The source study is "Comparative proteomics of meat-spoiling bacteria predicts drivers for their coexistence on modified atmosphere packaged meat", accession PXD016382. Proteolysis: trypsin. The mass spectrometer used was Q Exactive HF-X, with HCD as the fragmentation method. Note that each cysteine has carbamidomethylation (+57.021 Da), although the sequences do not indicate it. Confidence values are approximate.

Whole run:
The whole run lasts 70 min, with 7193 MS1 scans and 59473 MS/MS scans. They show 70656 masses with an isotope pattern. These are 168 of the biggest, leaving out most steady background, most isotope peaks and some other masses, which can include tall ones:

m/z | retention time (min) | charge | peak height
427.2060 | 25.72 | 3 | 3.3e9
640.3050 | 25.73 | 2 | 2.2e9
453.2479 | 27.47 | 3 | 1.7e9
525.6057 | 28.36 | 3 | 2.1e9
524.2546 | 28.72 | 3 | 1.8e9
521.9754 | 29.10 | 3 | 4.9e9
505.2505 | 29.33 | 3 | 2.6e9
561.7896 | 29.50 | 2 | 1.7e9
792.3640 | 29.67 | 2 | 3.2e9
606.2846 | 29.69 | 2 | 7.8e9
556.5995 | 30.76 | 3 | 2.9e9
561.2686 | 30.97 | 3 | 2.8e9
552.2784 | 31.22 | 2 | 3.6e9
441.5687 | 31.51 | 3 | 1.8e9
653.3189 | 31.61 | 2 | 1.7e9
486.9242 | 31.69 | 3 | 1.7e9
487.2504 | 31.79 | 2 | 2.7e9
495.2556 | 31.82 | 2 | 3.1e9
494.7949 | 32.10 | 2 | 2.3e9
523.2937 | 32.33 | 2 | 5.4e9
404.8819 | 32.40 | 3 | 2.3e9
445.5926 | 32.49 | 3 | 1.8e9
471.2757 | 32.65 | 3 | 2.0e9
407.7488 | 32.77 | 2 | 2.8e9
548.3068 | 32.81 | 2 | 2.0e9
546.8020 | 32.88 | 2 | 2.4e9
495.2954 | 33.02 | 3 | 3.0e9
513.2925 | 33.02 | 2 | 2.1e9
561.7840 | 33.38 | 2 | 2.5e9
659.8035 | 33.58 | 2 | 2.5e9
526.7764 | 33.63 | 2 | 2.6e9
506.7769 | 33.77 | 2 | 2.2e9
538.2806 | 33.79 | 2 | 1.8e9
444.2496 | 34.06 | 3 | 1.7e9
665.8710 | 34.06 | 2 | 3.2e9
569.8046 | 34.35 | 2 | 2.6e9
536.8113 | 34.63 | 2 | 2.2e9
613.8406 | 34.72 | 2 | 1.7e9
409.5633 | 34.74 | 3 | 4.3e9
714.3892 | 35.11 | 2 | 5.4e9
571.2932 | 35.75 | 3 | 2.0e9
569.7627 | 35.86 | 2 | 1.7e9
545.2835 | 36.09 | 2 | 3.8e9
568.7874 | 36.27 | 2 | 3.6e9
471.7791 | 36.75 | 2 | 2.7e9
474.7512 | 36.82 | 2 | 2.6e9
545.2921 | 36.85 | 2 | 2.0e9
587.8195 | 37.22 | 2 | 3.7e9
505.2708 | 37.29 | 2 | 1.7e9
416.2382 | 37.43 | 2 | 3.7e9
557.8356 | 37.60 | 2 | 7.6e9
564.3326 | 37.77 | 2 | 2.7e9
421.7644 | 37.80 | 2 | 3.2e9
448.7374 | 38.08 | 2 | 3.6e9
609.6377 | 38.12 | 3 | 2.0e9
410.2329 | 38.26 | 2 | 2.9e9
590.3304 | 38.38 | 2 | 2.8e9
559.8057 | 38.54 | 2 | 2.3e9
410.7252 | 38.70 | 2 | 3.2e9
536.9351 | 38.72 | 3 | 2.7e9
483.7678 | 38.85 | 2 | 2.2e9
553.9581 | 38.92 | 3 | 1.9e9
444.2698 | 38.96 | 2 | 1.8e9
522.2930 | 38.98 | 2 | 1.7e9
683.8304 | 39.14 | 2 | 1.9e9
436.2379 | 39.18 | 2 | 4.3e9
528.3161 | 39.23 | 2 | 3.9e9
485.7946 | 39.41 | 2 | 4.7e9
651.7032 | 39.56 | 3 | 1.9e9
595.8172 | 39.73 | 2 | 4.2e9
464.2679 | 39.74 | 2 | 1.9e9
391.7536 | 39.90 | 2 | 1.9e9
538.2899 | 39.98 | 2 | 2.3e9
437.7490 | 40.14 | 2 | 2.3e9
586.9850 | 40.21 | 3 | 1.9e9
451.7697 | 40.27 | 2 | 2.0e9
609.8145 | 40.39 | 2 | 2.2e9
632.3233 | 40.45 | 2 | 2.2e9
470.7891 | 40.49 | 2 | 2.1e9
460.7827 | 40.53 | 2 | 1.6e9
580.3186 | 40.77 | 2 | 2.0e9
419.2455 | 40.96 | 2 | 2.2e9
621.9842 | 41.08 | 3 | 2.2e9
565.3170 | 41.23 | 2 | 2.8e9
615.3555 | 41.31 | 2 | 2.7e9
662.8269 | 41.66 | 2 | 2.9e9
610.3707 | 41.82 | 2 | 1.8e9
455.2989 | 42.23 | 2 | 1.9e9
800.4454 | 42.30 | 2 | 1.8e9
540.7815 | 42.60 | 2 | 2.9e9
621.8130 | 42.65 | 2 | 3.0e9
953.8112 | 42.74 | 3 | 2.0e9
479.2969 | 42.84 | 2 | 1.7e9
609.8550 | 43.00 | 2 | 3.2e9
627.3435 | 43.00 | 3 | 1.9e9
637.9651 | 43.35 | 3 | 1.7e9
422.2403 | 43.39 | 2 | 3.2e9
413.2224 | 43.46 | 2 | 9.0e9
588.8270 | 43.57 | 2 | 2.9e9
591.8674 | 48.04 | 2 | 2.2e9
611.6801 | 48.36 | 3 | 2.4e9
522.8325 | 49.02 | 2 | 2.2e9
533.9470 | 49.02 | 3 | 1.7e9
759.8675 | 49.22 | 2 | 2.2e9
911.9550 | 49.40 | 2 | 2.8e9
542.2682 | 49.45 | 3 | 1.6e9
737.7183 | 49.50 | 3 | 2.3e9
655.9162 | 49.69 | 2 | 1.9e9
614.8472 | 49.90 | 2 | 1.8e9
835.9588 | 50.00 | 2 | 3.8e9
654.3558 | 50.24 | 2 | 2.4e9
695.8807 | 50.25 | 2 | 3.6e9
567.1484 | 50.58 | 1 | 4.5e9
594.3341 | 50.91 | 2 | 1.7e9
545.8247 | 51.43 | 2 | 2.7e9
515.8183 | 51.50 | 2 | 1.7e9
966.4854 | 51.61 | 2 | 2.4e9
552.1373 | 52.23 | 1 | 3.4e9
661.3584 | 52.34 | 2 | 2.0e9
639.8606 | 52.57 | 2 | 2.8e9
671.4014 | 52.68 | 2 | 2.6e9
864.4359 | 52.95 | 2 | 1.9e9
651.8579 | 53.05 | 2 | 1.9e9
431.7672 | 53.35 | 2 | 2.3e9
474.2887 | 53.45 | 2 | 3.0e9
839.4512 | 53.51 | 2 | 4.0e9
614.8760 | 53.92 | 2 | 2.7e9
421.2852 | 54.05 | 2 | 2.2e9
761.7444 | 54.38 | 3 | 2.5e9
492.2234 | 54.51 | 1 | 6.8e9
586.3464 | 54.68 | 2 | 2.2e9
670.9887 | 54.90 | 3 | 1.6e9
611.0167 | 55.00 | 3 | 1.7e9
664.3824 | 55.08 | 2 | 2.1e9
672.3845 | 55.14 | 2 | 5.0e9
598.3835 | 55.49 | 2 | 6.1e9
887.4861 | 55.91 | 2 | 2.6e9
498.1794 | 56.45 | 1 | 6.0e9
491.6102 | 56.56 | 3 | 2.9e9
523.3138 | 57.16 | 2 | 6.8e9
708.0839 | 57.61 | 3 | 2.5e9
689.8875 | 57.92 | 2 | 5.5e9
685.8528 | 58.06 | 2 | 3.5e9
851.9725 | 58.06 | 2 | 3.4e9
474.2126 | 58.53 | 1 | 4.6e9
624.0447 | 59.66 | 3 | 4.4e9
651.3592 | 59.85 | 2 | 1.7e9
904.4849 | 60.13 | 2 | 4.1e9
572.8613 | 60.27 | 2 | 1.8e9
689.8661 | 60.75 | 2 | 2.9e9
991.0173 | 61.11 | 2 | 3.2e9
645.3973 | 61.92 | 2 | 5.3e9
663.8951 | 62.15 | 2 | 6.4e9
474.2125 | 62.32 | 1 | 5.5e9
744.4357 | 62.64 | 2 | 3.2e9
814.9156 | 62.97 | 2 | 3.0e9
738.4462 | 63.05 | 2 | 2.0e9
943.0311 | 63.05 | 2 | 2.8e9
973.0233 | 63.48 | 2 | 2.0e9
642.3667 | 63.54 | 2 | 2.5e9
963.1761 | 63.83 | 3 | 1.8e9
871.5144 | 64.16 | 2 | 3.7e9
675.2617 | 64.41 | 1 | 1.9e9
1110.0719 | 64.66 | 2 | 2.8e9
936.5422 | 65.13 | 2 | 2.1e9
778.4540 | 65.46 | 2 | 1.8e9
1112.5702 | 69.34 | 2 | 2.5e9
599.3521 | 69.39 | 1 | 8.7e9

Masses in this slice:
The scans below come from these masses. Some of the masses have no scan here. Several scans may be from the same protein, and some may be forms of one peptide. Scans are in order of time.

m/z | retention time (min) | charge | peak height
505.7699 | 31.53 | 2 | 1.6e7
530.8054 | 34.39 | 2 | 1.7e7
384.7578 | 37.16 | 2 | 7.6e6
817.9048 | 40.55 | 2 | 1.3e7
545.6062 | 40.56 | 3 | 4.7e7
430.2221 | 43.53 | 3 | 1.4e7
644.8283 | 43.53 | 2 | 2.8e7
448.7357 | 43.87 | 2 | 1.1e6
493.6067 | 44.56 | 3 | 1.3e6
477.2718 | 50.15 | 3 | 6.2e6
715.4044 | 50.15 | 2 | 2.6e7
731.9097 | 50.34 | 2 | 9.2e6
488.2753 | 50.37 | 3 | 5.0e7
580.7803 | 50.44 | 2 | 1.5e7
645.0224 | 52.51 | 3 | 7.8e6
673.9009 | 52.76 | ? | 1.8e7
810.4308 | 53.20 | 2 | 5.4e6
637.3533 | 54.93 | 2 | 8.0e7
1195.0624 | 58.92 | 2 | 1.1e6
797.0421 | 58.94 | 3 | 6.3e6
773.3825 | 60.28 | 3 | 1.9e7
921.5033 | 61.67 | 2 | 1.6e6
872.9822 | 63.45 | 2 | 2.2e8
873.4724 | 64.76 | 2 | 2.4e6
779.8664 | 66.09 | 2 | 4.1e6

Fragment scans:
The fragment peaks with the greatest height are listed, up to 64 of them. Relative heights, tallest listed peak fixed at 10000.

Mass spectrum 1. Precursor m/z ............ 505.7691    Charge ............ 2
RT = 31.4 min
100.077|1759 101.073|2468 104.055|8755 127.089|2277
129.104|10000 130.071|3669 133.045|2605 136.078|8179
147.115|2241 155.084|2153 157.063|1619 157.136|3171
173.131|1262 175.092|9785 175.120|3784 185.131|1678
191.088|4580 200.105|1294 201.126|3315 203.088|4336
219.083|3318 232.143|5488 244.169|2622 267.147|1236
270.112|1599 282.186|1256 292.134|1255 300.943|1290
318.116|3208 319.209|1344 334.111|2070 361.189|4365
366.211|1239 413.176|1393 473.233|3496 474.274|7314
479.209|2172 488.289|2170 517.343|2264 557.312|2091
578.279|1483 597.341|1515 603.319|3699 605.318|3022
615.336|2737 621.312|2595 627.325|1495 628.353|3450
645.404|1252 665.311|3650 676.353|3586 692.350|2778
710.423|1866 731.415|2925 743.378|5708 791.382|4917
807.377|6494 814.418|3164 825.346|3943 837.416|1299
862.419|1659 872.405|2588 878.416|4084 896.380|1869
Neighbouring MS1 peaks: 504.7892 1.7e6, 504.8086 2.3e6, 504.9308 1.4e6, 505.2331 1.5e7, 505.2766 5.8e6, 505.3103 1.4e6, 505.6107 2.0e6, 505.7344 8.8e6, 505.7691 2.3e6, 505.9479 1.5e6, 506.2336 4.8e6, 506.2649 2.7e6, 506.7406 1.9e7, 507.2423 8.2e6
Assignment: SDYQVVTAK 90%
Source protein: N-acetyltransferase domain-containing protein (CKN69_01220, A0A7Z8G5A2)
Peaks accounted for: 147.115 y1, 517.343 y5, 645.404 y6, 201.126 y2-NH3, 136.078 imm Y

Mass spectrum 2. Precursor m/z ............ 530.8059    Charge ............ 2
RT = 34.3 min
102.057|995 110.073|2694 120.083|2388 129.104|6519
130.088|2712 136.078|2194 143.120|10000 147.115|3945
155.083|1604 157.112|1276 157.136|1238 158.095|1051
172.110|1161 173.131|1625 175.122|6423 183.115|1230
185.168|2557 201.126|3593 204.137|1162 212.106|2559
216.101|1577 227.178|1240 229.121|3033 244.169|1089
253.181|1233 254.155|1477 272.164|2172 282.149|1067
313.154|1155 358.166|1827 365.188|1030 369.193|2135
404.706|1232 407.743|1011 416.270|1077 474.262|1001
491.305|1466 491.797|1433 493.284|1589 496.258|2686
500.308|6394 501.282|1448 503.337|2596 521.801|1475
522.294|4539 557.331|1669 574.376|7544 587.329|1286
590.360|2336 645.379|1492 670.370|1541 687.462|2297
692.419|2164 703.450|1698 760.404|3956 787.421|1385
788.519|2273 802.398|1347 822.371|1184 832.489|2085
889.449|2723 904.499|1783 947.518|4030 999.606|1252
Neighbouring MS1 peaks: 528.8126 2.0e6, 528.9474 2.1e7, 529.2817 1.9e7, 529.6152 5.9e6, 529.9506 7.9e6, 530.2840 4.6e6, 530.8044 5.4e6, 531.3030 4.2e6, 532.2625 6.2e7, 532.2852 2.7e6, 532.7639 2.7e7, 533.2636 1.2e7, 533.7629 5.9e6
Assignment: RPDAVTFVR 99%
Source protein: CCA-adding enzyme (cca, A0A7Z8G4R5)
Peaks accounted for: 175.122 y1, 692.419 y6, 904.499 y8, 369.193 b3, 787.421 b7, 157.112 y1-H2O, 158.095 y1-NH3, 212.106 b4-NH3++, 521.801 p-H2O++, 522.294 p-NH3++, 120.083 imm F

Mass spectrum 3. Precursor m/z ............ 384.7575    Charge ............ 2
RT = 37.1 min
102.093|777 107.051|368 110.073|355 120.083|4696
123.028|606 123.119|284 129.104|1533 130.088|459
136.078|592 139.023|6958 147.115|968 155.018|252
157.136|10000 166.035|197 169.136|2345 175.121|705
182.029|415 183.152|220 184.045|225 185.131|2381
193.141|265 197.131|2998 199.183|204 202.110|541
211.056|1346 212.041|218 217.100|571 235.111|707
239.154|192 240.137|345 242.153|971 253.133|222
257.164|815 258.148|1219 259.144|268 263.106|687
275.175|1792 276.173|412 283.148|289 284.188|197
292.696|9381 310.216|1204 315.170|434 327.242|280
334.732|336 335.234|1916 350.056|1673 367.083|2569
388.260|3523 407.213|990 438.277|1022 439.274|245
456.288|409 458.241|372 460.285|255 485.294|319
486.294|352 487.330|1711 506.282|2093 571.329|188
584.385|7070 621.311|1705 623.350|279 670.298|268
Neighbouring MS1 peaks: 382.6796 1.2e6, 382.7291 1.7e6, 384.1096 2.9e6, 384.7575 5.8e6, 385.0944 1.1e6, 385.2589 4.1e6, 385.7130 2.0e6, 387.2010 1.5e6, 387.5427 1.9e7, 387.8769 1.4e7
Assignment: ALPVIQK 90%
Source protein: CCA-adding enzyme (cca, A0A7Z8G4R5)
Peaks accounted for: 147.115 y1, 275.175 y2, 388.260 y3, 487.330 y4, 584.385 y5, 292.696 y5++, 185.131 b2, 129.104 y1-H2O, 130.088 y1-NH3, 257.164 y2-H2O, 258.148 y2-NH3, 157.136 a2, 169.136 PV-CO internal, 197.131 PV internal, 242.153 IQ internal, 310.216 LPV internal, 438.277 PVIQ internal

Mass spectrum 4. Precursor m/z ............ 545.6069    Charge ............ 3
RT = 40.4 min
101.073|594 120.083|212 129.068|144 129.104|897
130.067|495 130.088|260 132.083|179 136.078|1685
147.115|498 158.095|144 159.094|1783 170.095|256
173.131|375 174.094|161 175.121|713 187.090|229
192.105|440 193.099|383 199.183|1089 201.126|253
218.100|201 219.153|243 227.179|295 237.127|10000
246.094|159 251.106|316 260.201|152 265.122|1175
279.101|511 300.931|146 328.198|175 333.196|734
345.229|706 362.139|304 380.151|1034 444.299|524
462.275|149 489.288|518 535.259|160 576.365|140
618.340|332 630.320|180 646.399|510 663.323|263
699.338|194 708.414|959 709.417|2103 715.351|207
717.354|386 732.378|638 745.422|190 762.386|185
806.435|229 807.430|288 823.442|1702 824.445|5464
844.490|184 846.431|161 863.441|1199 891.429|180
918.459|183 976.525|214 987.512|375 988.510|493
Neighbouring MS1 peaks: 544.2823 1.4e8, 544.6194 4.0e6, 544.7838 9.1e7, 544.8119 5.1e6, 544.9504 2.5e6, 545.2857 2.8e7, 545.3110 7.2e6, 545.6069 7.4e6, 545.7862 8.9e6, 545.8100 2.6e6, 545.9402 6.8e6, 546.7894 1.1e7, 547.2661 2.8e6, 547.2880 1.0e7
Assignment: VKDESASWNEGVWK 90%
Source protein: N-acetyltransferase domain-containing protein (CKN69_01220, A0A7Z8G5A2)
Peaks accounted for: 147.115 y1, 333.196 y2, 489.288 y4, 618.340 y5, 732.378 y6, 918.459 y7, 630.320 b6, 717.354 b7, 129.104 y1-H2O, 130.088 y1-NH3, 715.351 y6-NH3, 699.338 b7-H2O, 159.094 imm W

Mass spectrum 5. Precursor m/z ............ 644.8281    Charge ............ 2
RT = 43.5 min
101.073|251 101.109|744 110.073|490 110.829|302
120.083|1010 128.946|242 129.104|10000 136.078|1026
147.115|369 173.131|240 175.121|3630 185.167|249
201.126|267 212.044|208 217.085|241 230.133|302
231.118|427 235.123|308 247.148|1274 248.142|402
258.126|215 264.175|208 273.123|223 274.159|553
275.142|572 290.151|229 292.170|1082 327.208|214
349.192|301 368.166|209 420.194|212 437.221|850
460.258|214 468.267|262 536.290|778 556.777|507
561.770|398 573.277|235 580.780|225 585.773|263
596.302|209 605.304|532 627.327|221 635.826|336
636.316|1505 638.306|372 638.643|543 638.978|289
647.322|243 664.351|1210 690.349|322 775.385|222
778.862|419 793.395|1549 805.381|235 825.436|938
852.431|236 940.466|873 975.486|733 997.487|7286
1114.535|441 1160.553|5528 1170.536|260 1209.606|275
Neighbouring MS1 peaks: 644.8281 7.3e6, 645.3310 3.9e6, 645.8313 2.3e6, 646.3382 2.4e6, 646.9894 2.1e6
Assignment: KYGFEQVFDR 99%
Source protein: N-acetyltransferase domain-containing protein (CKN69_01220, A0A7Z8G5A2)
Peaks accounted for: 175.121 y1, 290.151 y2, 437.221 y3, 536.290 y4, 664.351 y5, 793.395 y6, 940.466 y7, 997.487 y8, 1160.553 y9, 580.780 y9++, 292.170 b2, 349.192 b3, 852.431 b7, 1114.535 b9, 273.123 y2-NH3, 420.194 y3-NH3, 647.322 y5-NH3, 775.385 y6-H2O, 274.159 b2-H2O, 275.142 b2-NH3, 101.109 a1, 264.175 a2, 635.826 p-H2O++, 636.316 p-NH3++, 247.148 VF internal, 368.166 YGF internal, 101.073 imm Q, 120.083 imm F, 136.078 imm Y

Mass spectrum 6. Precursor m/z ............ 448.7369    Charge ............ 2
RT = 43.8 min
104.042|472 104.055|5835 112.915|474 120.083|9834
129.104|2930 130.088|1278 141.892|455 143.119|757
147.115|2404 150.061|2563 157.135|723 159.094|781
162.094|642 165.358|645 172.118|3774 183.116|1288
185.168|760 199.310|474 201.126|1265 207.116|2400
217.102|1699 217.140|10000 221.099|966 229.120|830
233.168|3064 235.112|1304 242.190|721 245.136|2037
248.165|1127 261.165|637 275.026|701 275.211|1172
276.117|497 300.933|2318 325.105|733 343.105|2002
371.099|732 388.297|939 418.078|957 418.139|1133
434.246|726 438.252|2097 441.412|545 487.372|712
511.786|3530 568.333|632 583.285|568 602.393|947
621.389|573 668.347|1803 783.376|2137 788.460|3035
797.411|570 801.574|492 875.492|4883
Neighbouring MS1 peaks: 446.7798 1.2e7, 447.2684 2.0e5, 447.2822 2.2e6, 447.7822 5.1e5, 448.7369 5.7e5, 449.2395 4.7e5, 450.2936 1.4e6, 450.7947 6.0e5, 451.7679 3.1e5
Assignment: LDSFWTK 99%
Source protein: CCA-adding enzyme (cca, A0A7Z8G4R5)
Peaks accounted for: 147.115 y1, 248.165 y2, 434.246 y3, 668.347 y5, 783.376 y6, 229.120 b2, 129.104 y1-H2O, 130.088 y1-NH3, 201.126 a2, 120.083 imm F, 159.094 imm W

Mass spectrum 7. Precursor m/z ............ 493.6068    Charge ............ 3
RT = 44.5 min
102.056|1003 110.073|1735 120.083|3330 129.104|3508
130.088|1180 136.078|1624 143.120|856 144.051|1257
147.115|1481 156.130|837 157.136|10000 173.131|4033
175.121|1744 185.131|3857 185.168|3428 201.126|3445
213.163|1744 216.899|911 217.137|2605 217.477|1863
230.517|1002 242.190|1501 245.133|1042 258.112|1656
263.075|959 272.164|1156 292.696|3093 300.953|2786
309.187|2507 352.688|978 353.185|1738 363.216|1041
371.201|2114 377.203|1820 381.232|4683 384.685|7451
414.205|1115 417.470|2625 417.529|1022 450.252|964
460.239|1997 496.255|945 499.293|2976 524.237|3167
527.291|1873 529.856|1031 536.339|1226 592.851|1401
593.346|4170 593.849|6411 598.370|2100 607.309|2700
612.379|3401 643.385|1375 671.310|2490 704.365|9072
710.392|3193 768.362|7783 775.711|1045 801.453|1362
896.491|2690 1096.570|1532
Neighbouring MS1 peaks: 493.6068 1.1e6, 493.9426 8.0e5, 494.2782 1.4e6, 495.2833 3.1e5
Assignment: IKQEIVPFM(ox)MAR 90%; or IKQEIVPFMM(ox)AR 10%
Source protein: N-acetyltransferase domain-containing protein (CKN69_01220, A0A7Z8G5A2)
Peaks accounted for under the best match: 175.121 y1, 377.203 y3, 524.237 y4, 671.310 y5, 768.362 y6, 384.685 y6++, 242.190 b2, 499.293 b4, 612.379 b5, 460.239 y4-CH4SO, 607.309 y5-CH4SO, 704.365 y6-CH4SO, 352.688 y6-CH4SO++, 102.056 imm E, 120.083 imm F

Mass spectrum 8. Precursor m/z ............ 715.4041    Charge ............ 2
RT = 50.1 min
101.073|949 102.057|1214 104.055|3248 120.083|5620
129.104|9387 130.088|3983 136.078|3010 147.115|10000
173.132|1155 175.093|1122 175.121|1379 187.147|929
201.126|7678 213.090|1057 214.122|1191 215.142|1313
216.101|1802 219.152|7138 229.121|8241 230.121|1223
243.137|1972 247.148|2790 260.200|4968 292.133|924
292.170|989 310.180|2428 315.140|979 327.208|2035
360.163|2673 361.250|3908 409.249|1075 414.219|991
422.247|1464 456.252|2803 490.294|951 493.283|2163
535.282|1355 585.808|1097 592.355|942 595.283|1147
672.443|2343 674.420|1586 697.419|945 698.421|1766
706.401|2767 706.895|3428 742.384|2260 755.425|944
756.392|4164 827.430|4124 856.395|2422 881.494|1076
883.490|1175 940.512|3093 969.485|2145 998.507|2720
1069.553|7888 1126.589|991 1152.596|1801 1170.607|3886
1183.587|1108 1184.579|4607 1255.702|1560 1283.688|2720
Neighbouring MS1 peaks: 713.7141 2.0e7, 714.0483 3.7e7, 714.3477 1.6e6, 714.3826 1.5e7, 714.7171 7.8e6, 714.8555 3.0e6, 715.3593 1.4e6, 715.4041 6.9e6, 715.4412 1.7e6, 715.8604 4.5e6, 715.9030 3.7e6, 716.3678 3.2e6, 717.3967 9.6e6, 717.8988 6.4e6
Assignment: RLQWGDALETLK 99%
Source protein: N-acetyltransferase domain-containing protein (CKN69_01220, A0A7Z8G5A2)
Peaks accounted for: 147.115 y1, 260.200 y2, 361.250 y3, 490.294 y4, 674.420 y6, 756.392 b6, 827.430 b7, 414.219 b7++, 940.512 b8, 1069.553 b9, 535.282 b9++, 1170.607 b10, 585.808 b10++, 1283.688 b11, 129.104 y1-H2O, 130.088 y1-NH3, 1152.596 b10-H2O, 1255.702 a11, 706.401 p-H2O++, 706.895 p-NH3++, 101.073 imm Q, 102.057 imm E

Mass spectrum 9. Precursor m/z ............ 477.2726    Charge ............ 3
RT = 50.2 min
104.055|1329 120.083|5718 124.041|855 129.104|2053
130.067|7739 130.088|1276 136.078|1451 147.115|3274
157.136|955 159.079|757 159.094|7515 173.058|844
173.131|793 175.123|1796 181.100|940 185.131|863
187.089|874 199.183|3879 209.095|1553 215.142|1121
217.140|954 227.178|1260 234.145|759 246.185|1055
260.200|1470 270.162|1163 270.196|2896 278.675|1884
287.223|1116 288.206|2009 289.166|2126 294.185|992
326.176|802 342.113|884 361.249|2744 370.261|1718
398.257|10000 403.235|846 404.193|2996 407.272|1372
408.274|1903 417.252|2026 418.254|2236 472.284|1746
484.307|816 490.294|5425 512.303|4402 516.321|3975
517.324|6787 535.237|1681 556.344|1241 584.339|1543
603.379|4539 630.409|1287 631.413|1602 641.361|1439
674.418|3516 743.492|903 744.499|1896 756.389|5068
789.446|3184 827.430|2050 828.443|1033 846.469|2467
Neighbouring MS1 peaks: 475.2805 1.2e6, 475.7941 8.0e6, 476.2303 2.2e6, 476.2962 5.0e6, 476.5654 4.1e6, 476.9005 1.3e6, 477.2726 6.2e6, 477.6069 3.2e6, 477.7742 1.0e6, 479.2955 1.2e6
Same neutral mass as scan 8, in a different charge state and at about the same time. Shared peaks include that scan's b6, b7, y1, y2, y3, y4 and y6.
Assignment: RLQWGDALETLK 99%
Source protein: N-acetyltransferase domain-containing protein (CKN69_01220, A0A7Z8G5A2)
Peaks accounted for: 147.115 y1, 260.200 y2, 361.249 y3, 490.294 y4, 603.379 y5, 674.418 y6, 789.446 y7, 846.469 y8, 270.196 b2, 398.257 b3, 584.339 b4, 641.361 b5, 756.389 b6, 827.430 b7, 129.104 y1-H2O, 130.088 y1-NH3, 472.284 y4-H2O, 370.261 a3, 556.344 a4, 157.136 AL-CO internal, 173.058 GD internal, 185.131 AL internal, 215.142 TL internal, 159.094 imm W

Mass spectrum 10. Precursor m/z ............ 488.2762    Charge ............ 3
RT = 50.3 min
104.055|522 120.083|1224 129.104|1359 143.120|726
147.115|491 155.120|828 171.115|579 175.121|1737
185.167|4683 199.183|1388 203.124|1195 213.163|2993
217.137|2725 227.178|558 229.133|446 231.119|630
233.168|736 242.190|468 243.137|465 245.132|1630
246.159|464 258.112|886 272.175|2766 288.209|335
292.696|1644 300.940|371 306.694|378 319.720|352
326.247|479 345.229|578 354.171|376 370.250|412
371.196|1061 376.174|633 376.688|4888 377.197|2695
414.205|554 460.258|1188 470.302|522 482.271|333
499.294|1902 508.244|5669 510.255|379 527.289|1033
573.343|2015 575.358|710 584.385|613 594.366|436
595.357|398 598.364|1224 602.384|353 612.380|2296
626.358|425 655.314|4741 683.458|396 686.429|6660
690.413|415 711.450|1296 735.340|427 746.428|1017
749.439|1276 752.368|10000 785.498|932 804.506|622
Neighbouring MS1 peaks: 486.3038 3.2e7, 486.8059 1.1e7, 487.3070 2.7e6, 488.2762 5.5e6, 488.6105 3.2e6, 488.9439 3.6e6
Compared with scan 7, the neutral mass is about 15.99 Da lighter. The peaks in common include scan 7's b2, b4, b5, y1 and y3. Moved by the same mass, divided by the ion's charge: scan 7's y4 to 508.244, y5 to 655.314, y6 to 752.368, y6++ to 376.688.
Assignment: IKQEIVPFMMAR 99%
Source protein: N-acetyltransferase domain-containing protein (CKN69_01220, A0A7Z8G5A2)
Peaks accounted for: 175.121 y1, 246.159 y2, 377.197 y3, 508.244 y4, 655.314 y5, 752.368 y6, 376.688 y6++, 242.190 b2, 370.250 b3, 499.294 b4, 612.380 b5, 306.694 b5++, 711.450 b6, 229.133 y2-NH3, 735.340 y6-NH3, 594.366 b5-H2O, 595.357 b5-NH3, 584.385 a5, 683.458 a6, 482.271 p-H2O+++, 185.167 IV-CO internal, 213.163 IV internal, 217.137 PF-CO internal, 243.137 EI internal, 245.132 PF internal, 258.112 QE internal, 371.196 QEI internal, 376.174 PFM internal, 104.055 imm M, 120.083 imm F

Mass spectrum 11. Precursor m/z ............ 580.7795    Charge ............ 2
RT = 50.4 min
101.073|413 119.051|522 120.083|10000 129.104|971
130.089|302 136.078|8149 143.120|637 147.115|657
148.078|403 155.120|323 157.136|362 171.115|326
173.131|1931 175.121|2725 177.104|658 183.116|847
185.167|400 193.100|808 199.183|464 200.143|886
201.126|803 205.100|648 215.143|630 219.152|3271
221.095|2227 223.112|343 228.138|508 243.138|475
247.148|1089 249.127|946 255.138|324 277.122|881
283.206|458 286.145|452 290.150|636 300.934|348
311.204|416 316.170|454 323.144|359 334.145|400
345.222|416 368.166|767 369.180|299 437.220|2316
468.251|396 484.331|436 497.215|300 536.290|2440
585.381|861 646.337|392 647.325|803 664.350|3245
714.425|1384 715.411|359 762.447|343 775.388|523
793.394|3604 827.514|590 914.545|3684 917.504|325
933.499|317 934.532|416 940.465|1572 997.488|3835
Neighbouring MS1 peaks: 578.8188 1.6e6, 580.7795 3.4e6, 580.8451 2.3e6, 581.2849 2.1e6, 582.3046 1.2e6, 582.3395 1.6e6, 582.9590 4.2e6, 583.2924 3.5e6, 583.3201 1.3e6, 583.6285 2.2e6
Compared with scan 5, the neutral mass is about 128.10 Da lighter. Shared peaks include scan 5's y1, y2, y3, y4, y5, y6, y7 and y8. Shifted by that mass: that scan's b3 to 221.095 (b2 here).
Assignment: YGFEQVFDR 99%
Source protein: N-acetyltransferase domain-containing protein (CKN69_01220, A0A7Z8G5A2)
Peaks accounted for: 175.121 y1, 290.150 y2, 437.220 y3, 536.290 y4, 664.350 y5, 793.394 y6, 940.465 y7, 997.488 y8, 221.095 b2, 368.166 b3, 497.215 b4, 646.337 y5-H2O, 647.325 y5-NH3, 775.388 y6-H2O, 193.100 a2, 177.104 GF-CO internal, 200.143 QV-CO internal, 205.100 GF internal, 228.138 QV internal, 249.127 FE-CO internal, 277.122 FE internal, 334.145 GFE internal, 101.073 imm Q, 120.083 imm F, 136.078 imm Y
Probably mixed in: FVSIETPIVR [z=2] - 247.148 b2, 484.331 y4, 585.381 y5, 714.425 y6, 827.514 y7, 914.545 y8

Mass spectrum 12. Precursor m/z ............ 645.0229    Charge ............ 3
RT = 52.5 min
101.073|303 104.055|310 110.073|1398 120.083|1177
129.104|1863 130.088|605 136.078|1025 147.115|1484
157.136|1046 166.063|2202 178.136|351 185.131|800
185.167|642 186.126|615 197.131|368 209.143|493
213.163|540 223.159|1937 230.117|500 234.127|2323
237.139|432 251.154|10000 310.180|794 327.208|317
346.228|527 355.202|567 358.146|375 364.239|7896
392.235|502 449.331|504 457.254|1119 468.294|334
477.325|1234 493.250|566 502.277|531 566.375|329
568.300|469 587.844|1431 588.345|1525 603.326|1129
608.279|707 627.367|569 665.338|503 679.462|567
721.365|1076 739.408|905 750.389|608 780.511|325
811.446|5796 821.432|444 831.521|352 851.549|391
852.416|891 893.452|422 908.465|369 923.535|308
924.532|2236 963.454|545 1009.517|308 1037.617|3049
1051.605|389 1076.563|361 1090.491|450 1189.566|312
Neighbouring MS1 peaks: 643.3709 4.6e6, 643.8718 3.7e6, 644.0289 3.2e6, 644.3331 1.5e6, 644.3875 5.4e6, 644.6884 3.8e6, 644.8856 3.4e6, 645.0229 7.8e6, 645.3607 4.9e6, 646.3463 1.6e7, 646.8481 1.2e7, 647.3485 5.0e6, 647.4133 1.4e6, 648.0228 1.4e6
Assignment: KPIADVDIATSAFPMEVK with an M+1 precursor 90%
Source protein: CCA-adding enzyme (cca, A0A7Z8G4R5)
Peaks accounted for: 147.115 y1, 603.326 y5, 750.389 y6, 821.432 y7, 908.465 y8, 1009.517 y9, 739.408 b7, 923.535 b9, 129.104 y1-H2O, 130.088 y1-NH3, 197.131 b4-NH3++, 104.055 imm M, 120.083 imm F, 924.532 b9 isotope

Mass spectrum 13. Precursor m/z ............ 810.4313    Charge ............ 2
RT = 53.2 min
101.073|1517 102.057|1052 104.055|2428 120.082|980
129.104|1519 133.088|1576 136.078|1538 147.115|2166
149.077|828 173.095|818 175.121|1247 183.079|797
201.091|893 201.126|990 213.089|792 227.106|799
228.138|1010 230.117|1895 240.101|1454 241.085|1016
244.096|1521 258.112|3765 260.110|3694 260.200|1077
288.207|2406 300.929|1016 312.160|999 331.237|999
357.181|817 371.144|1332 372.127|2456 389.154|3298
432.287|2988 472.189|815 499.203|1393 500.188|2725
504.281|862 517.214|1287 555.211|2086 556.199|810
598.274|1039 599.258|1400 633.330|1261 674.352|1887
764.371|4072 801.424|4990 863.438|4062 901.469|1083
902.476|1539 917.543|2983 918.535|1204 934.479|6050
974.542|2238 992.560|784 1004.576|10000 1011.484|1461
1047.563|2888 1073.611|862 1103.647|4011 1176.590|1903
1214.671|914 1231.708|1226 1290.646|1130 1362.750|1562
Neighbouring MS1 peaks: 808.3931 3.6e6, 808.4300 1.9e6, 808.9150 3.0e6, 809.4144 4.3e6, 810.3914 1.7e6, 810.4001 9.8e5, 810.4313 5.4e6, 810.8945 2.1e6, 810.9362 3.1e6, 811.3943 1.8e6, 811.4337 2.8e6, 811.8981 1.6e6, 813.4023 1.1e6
Assignment: QEMQVSGSDLITALK 99%
Source protein: CCA-adding enzyme (cca, A0A7Z8G4R5)
Peaks accounted for: 147.115 y1, 260.200 y2, 331.237 y3, 432.287 y4, 917.543 y9, 1004.576 y10, 1103.647 y11, 1231.708 y12, 1362.750 y13, 258.112 b2, 389.154 b3, 517.214 b4, 129.104 y1-H2O, 1214.671 y12-NH3, 240.101 b2-H2O, 241.085 b2-NH3, 371.144 b3-H2O, 372.127 b3-NH3, 499.203 b4-H2O, 500.188 b4-NH3, 598.274 b5-H2O, 599.258 b5-NH3, 101.073 a1, 230.117 a2, 801.424 p-H2O++, 173.095 TA internal, 228.138 QV internal, 260.110 MQ internal, 102.057 imm E, 104.055 imm M

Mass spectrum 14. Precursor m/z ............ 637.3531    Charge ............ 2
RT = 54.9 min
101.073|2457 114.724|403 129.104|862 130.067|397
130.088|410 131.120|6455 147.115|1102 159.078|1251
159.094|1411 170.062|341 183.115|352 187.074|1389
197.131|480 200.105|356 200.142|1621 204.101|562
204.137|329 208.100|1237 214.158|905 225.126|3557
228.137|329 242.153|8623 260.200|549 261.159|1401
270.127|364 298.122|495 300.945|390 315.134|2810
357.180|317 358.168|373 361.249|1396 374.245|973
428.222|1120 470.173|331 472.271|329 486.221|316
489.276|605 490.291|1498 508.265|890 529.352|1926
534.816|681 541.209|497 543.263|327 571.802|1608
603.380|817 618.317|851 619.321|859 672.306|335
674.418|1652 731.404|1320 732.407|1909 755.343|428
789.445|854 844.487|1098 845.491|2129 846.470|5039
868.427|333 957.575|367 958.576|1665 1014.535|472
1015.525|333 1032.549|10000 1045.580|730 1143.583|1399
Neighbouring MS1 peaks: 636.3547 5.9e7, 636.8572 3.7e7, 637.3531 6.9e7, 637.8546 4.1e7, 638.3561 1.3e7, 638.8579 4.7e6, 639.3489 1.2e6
Against scan 8, this peptide measures about 156.10 Da lighter. Shared peaks include that scan's y1, y2, y3, y4 and y6.
Assignment: LQWGDALETLK 99%
Source protein: N-acetyltransferase domain-containing protein (CKN69_01220, A0A7Z8G5A2)
Peaks accounted for: 147.115 y1, 260.200 y2, 361.249 y3, 490.291 y4, 603.380 y5, 674.418 y6, 789.445 y7, 846.470 y8, 1032.549 y9, 242.153 b2, 129.104 y1-H2O, 130.088 y1-NH3, 1014.535 y9-H2O, 1015.525 y9-NH3, 508.265 y9-NH3++, 1143.583 y10-NH3, 571.802 y10-H2O++, 225.126 b2-NH3, 214.158 a2, 357.180 GDAL internal, 101.073 imm Q, 159.094 imm W
Probably mixed in: DAQLLLEDIGGK [z=2] - 187.074 b2, 204.137 y2, 261.159 y3, 315.134 b3, 374.245 y4, 428.222 b4, 489.276 y5, 618.317 y6, 731.404 y7, 844.487 y8, 957.575 y9

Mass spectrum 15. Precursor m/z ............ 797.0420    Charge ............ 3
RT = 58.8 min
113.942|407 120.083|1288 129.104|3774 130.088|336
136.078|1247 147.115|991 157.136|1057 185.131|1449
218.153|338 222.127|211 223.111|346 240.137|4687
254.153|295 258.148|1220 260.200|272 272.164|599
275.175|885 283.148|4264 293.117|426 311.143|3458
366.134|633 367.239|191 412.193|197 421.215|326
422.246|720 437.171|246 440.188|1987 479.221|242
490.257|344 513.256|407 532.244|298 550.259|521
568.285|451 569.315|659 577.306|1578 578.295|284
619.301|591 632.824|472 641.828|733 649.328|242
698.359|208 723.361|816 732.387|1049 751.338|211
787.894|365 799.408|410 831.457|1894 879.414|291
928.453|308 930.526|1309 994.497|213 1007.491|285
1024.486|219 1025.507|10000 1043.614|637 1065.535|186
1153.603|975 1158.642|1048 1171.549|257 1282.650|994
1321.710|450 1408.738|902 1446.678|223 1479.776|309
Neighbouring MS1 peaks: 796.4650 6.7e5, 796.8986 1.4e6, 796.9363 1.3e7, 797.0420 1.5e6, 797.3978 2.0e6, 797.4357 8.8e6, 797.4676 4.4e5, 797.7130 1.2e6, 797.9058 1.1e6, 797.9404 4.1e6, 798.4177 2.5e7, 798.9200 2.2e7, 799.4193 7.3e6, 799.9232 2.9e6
Assignment: DRDQMMELAAYAFNQEVTEK 60%; or something else 40%
Source protein: N-acetyltransferase domain-containing protein (CKN69_01220, A0A7Z8G5A2), if the peptide is right
Peaks accounted for: 147.115 y1, 994.497 y8, 1065.535 y9, 130.088 y1-NH3, 258.148 y2-H2O, 120.083 imm F, 136.078 imm Y

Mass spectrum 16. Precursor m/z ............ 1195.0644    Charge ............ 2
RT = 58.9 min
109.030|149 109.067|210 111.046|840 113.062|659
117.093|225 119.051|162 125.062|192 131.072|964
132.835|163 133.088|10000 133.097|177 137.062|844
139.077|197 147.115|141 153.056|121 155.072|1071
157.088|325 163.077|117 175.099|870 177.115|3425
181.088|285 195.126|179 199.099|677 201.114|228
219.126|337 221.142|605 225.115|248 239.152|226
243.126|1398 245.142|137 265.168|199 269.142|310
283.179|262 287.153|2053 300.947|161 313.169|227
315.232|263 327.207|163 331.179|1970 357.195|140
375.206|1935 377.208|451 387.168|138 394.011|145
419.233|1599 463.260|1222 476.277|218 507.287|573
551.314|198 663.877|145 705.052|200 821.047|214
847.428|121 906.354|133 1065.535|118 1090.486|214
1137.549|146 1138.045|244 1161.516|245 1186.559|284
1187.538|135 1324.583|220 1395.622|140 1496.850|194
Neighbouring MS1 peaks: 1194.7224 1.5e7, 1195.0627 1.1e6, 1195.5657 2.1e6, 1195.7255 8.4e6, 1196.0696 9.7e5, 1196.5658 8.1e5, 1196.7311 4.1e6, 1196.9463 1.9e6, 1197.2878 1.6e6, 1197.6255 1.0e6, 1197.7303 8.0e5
Assignment: DRDQMMELAAYAFNQEVTEK 90%
Source protein: N-acetyltransferase domain-containing protein (CKN69_01220, A0A7Z8G5A2)
Peaks accounted for: 147.115 y1, 377.208 y3, 476.277 y4, 847.428 y7, 1065.535 y9, 1137.549 y19++, 387.168 b3, 906.354 b7, 1090.486 b9, 1161.516 b10, 1324.583 b11, 1395.622 b12, 1138.045 y19++ isotope

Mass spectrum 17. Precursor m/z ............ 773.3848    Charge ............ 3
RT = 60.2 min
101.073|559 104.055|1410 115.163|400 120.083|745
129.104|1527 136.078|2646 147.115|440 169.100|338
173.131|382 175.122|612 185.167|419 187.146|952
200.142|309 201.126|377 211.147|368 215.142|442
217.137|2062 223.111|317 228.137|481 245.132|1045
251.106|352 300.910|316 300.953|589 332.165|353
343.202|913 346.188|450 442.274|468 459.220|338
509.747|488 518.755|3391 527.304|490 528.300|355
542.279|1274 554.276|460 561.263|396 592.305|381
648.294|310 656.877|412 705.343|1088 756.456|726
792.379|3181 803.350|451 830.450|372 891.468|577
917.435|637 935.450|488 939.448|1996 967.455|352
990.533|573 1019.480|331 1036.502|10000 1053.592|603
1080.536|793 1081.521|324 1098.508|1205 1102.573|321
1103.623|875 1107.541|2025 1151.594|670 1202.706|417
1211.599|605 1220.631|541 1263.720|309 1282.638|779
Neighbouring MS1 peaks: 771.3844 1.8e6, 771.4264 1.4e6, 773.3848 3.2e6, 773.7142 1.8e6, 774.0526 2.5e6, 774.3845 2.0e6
Assignment: MKEAGMSLSYLAPFSYGFYR 99%
Source protein: N-acetyltransferase domain-containing protein (CKN69_01220, A0A7Z8G5A2)
Peaks accounted for: 175.122 y1, 542.279 y4, 705.343 y5, 792.379 y6, 939.448 y7, 1036.502 y8, 518.755 y8++, 1107.541 y9, 554.276 y9++, 1220.631 y10, 648.294 b6, 935.450 b9, 1098.508 b10, 1211.599 b11, 1282.638 b12, 917.435 b17++, 1019.480 y8-NH3, 509.747 y8-H2O++, 459.220 b9-H2O++, 169.100 AP internal, 173.131 SL-CO internal, 201.126 SL internal, 217.137 PF-CO internal, 223.111 SY-CO internal, 245.132 PF internal, 251.106 SY internal, 332.165 PFS internal, 104.055 imm M, 120.083 imm F, 136.078 imm Y

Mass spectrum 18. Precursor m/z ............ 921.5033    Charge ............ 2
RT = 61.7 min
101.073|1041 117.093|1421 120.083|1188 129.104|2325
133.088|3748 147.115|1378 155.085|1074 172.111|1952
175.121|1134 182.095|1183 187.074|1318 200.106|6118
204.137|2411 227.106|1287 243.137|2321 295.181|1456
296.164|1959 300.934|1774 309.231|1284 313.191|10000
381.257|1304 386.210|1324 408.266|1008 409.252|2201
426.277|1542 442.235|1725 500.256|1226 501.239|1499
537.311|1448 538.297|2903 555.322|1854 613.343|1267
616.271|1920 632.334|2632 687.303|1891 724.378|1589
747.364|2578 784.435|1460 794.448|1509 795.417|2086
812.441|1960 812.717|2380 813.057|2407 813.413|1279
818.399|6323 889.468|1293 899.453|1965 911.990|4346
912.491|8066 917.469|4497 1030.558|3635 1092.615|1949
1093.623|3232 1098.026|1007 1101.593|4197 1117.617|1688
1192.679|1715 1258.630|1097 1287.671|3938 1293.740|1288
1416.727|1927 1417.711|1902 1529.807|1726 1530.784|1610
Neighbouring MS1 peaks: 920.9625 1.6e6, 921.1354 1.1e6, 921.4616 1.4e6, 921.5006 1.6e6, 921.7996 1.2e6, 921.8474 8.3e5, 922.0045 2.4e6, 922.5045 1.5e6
Assignment: QAILEWALVADKGEDAL 99%
Source protein: CCA-adding enzyme (cca, A0A7Z8G4R5)
Peaks accounted for: 632.334 y6, 747.364 y7, 818.399 y8, 917.469 y9, 1030.558 y10, 1101.593 y11, 1287.671 y12, 1416.727 y13, 1529.807 y14, 200.106 b2, 313.191 b3, 426.277 b4, 555.322 b5, 812.441 b7, 899.453 y9-H2O, 182.095 b2-H2O, 295.181 b3-H2O, 296.164 b3-NH3, 408.266 b4-H2O, 409.252 b4-NH3, 537.311 b5-H2O, 538.297 b5-NH3, 724.378 b6-NH3, 795.417 b7-NH3, 101.073 a1, 172.111 a2, 912.491 p-H2O++, 187.074 AD internal, 243.137 LE internal, 500.256 LEWA internal

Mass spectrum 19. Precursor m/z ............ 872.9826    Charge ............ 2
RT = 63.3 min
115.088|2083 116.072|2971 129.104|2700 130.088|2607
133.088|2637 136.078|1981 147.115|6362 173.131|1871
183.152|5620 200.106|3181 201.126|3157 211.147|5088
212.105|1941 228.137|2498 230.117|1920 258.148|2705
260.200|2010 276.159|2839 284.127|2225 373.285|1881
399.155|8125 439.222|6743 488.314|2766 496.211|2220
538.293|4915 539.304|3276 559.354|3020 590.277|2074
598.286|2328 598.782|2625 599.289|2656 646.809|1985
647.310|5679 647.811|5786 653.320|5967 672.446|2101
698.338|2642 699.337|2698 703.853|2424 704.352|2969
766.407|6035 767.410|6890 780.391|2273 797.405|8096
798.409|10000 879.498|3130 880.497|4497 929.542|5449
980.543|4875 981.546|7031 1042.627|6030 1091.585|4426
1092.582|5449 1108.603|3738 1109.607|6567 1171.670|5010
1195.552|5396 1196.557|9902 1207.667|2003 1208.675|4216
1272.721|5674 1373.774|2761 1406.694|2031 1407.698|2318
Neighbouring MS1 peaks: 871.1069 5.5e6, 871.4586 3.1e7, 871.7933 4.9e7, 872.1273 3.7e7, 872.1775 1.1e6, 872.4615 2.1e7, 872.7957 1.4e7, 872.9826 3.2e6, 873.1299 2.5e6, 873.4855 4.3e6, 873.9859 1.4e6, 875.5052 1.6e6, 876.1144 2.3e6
Assignment: ISGNTTELEQLADLLK 99%
Source protein: N-acetyltransferase domain-containing protein (CKN69_01220, A0A7Z8G5A2)
Peaks accounted for: 147.115 y1, 260.200 y2, 373.285 y3, 488.314 y4, 559.354 y5, 929.542 y8, 1042.627 y9, 1171.670 y10, 1272.721 y11, 1373.774 y12, 201.126 b2, 258.148 b3, 129.104 y1-H2O, 130.088 y1-NH3, 798.409 b8-H2O, 173.131 a2
Probably mixed in: AQTPHYVPADDPLVQTLLDVYEK [z=3] - 200.106 b2, 276.159 y2, 439.222 y3, 538.293 y4, 653.320 y5, 698.338 b6, 766.407 y6, 797.405 b7, 879.498 y7, 980.543 y8, 1108.603 y9, 1195.552 b11, 1207.667 y10

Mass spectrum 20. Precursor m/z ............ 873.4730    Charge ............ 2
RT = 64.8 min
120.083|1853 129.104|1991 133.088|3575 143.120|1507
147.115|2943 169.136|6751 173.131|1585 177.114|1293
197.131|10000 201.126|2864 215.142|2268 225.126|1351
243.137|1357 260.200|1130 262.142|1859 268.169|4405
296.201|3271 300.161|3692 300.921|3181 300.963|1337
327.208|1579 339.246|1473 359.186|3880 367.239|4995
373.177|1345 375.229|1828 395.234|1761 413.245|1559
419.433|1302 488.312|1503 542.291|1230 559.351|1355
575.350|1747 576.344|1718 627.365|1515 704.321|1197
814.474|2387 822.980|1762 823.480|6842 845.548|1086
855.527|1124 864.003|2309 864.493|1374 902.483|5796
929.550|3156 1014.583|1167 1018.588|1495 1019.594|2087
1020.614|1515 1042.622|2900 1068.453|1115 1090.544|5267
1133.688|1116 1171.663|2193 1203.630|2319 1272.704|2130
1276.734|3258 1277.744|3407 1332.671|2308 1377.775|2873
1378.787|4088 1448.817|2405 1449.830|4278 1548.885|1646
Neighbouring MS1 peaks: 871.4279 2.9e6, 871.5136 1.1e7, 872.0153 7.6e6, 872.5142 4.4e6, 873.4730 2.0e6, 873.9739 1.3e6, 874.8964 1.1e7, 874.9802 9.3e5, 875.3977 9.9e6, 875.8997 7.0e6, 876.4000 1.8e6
Relative to scan 19, this peptide measures about 0.98 Da heavier. Recurring here: that scan's y1, y2, y4, y5, y8, y9, y10 and y11.
Assignment: ISGN(deam)TTELEQLADLLK 90%
Source protein: N-acetyltransferase domain-containing protein (CKN69_01220, A0A7Z8G5A2)
Peaks accounted for: 147.115 y1, 260.200 y2, 488.312 y4, 559.351 y5, 929.550 y8, 1042.622 y9, 1171.663 y10, 1272.704 y11, 201.126 b2, 373.177 b4, 704.321 b7, 129.104 y1-H2O, 173.131 a2

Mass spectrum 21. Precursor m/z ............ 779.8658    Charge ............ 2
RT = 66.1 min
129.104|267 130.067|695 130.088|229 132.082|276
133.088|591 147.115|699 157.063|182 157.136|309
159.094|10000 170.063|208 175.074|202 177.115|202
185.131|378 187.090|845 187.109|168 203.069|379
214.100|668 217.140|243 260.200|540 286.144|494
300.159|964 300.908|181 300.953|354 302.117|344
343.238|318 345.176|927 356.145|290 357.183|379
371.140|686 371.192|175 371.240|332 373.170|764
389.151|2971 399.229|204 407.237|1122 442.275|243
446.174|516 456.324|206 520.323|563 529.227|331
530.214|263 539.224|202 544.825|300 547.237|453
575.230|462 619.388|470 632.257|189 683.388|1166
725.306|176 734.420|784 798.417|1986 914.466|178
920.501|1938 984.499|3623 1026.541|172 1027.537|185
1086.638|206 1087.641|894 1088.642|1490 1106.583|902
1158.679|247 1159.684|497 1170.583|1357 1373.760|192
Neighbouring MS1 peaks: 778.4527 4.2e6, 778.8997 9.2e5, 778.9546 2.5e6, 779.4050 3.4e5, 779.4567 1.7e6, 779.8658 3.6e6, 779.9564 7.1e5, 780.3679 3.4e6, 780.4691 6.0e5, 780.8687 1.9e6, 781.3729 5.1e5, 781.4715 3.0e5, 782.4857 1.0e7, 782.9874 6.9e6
Assignment: SDWWWDYLM(ox)LK 99%
Source protein: N-acetyltransferase domain-containing protein (CKN69_01220, A0A7Z8G5A2)
Peaks accounted for: 147.115 y1, 260.200 y2, 407.237 y3, 520.323 y4, 683.388 y5, 798.417 y6, 984.499 y7, 1170.583 y8, 203.069 b2, 389.151 b3, 575.230 b4, 129.104 y1-H2O, 130.088 y1-NH3, 343.238 y3-CH4SO, 456.324 y4-CH4SO, 619.388 y5-CH4SO, 734.420 y6-CH4SO, 920.501 y7-CH4SO, 1106.583 y8-CH4SO, 371.140 b3-H2O, 175.074 a2, 547.237 a4, 302.117 DW internal, 345.176 WW-CO internal, 373.170 WW internal, 539.224 DYLM(ox) internal, 159.094 imm W

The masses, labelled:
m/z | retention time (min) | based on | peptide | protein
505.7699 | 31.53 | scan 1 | SDYQVVTAK | N-acetyltransferase domain-containing protein (A0A7Z8G5A2)
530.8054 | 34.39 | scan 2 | RPDAVTFVR | cca
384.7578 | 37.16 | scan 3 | ALPVIQK | cca
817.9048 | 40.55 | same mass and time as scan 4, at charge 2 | VKDESASWNEGVWK | N-acetyltransferase domain-containing protein (A0A7Z8G5A2)
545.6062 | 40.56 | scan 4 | VKDESASWNEGVWK | N-acetyltransferase domain-containing protein (A0A7Z8G5A2)
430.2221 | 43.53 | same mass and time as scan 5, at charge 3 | KYGFEQVFDR | N-acetyltransferase domain-containing protein (A0A7Z8G5A2)
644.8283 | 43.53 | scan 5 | KYGFEQVFDR | N-acetyltransferase domain-containing protein (A0A7Z8G5A2)
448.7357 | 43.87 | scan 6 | LDSFWTK | cca
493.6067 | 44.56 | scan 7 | IKQEIVPFM(ox)MAR (site uncertain) | N-acetyltransferase domain-containing protein (A0A7Z8G5A2)
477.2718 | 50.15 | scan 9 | RLQWGDALETLK | N-acetyltransferase domain-containing protein (A0A7Z8G5A2)
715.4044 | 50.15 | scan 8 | RLQWGDALETLK | N-acetyltransferase domain-containing protein (A0A7Z8G5A2)
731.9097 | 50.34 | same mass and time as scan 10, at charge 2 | IKQEIVPFMMAR | N-acetyltransferase domain-containing protein (A0A7Z8G5A2)
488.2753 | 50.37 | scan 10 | IKQEIVPFMMAR | N-acetyltransferase domain-containing protein (A0A7Z8G5A2)
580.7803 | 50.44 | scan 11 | YGFEQVFDR | N-acetyltransferase domain-containing protein (A0A7Z8G5A2)
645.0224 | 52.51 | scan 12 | KPIADVDIATSAFPMEVK with an M+1 precursor | cca
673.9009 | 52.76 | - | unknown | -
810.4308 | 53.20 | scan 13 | QEMQVSGSDLITALK | cca
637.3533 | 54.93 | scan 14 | LQWGDALETLK | N-acetyltransferase domain-containing protein (A0A7Z8G5A2)
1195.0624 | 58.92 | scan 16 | DRDQMMELAAYAFNQEVTEK | N-acetyltransferase domain-containing protein (A0A7Z8G5A2)
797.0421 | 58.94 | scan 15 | DRDQMMELAAYAFNQEVTEK (uncertain) | N-acetyltransferase domain-containing protein (A0A7Z8G5A2), if the peptide is right
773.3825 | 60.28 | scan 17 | MKEAGMSLSYLAPFSYGFYR | N-acetyltransferase domain-containing protein (A0A7Z8G5A2)
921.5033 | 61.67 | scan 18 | QAILEWALVADKGEDAL | cca
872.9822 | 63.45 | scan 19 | ISGNTTELEQLADLLK | N-acetyltransferase domain-containing protein (A0A7Z8G5A2)
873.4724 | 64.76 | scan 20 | ISGN(deam)TTELEQLADLLK | N-acetyltransferase domain-containing protein (A0A7Z8G5A2)
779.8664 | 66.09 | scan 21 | SDWWWDYLM(ox)LK | N-acetyltransferase domain-containing protein (A0A7Z8G5A2)

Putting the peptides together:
- Scans 1, 4, 5, 7, 8, 9, 10, 11, 14, 16, 17, 19, 20 and 21: 11 peptides of N-acetyltransferase domain-containing protein (CKN69_01220, A0A7Z8G5A2). These scans cover residues 2-30, 102-131, 153-164, 181-191, 269-280, 305-318 and 369-384 of its 394 residues. Scan 15 may belong here too.
- Scans 2, 3, 6, 12, 13 and 18: 6 peptides of CCA-adding enzyme (cca, A0A7Z8G4R5). These scans cover residues 11-17, 39-56, 97-105, 296-302, 345-359 and 387-403 of its 403 residues.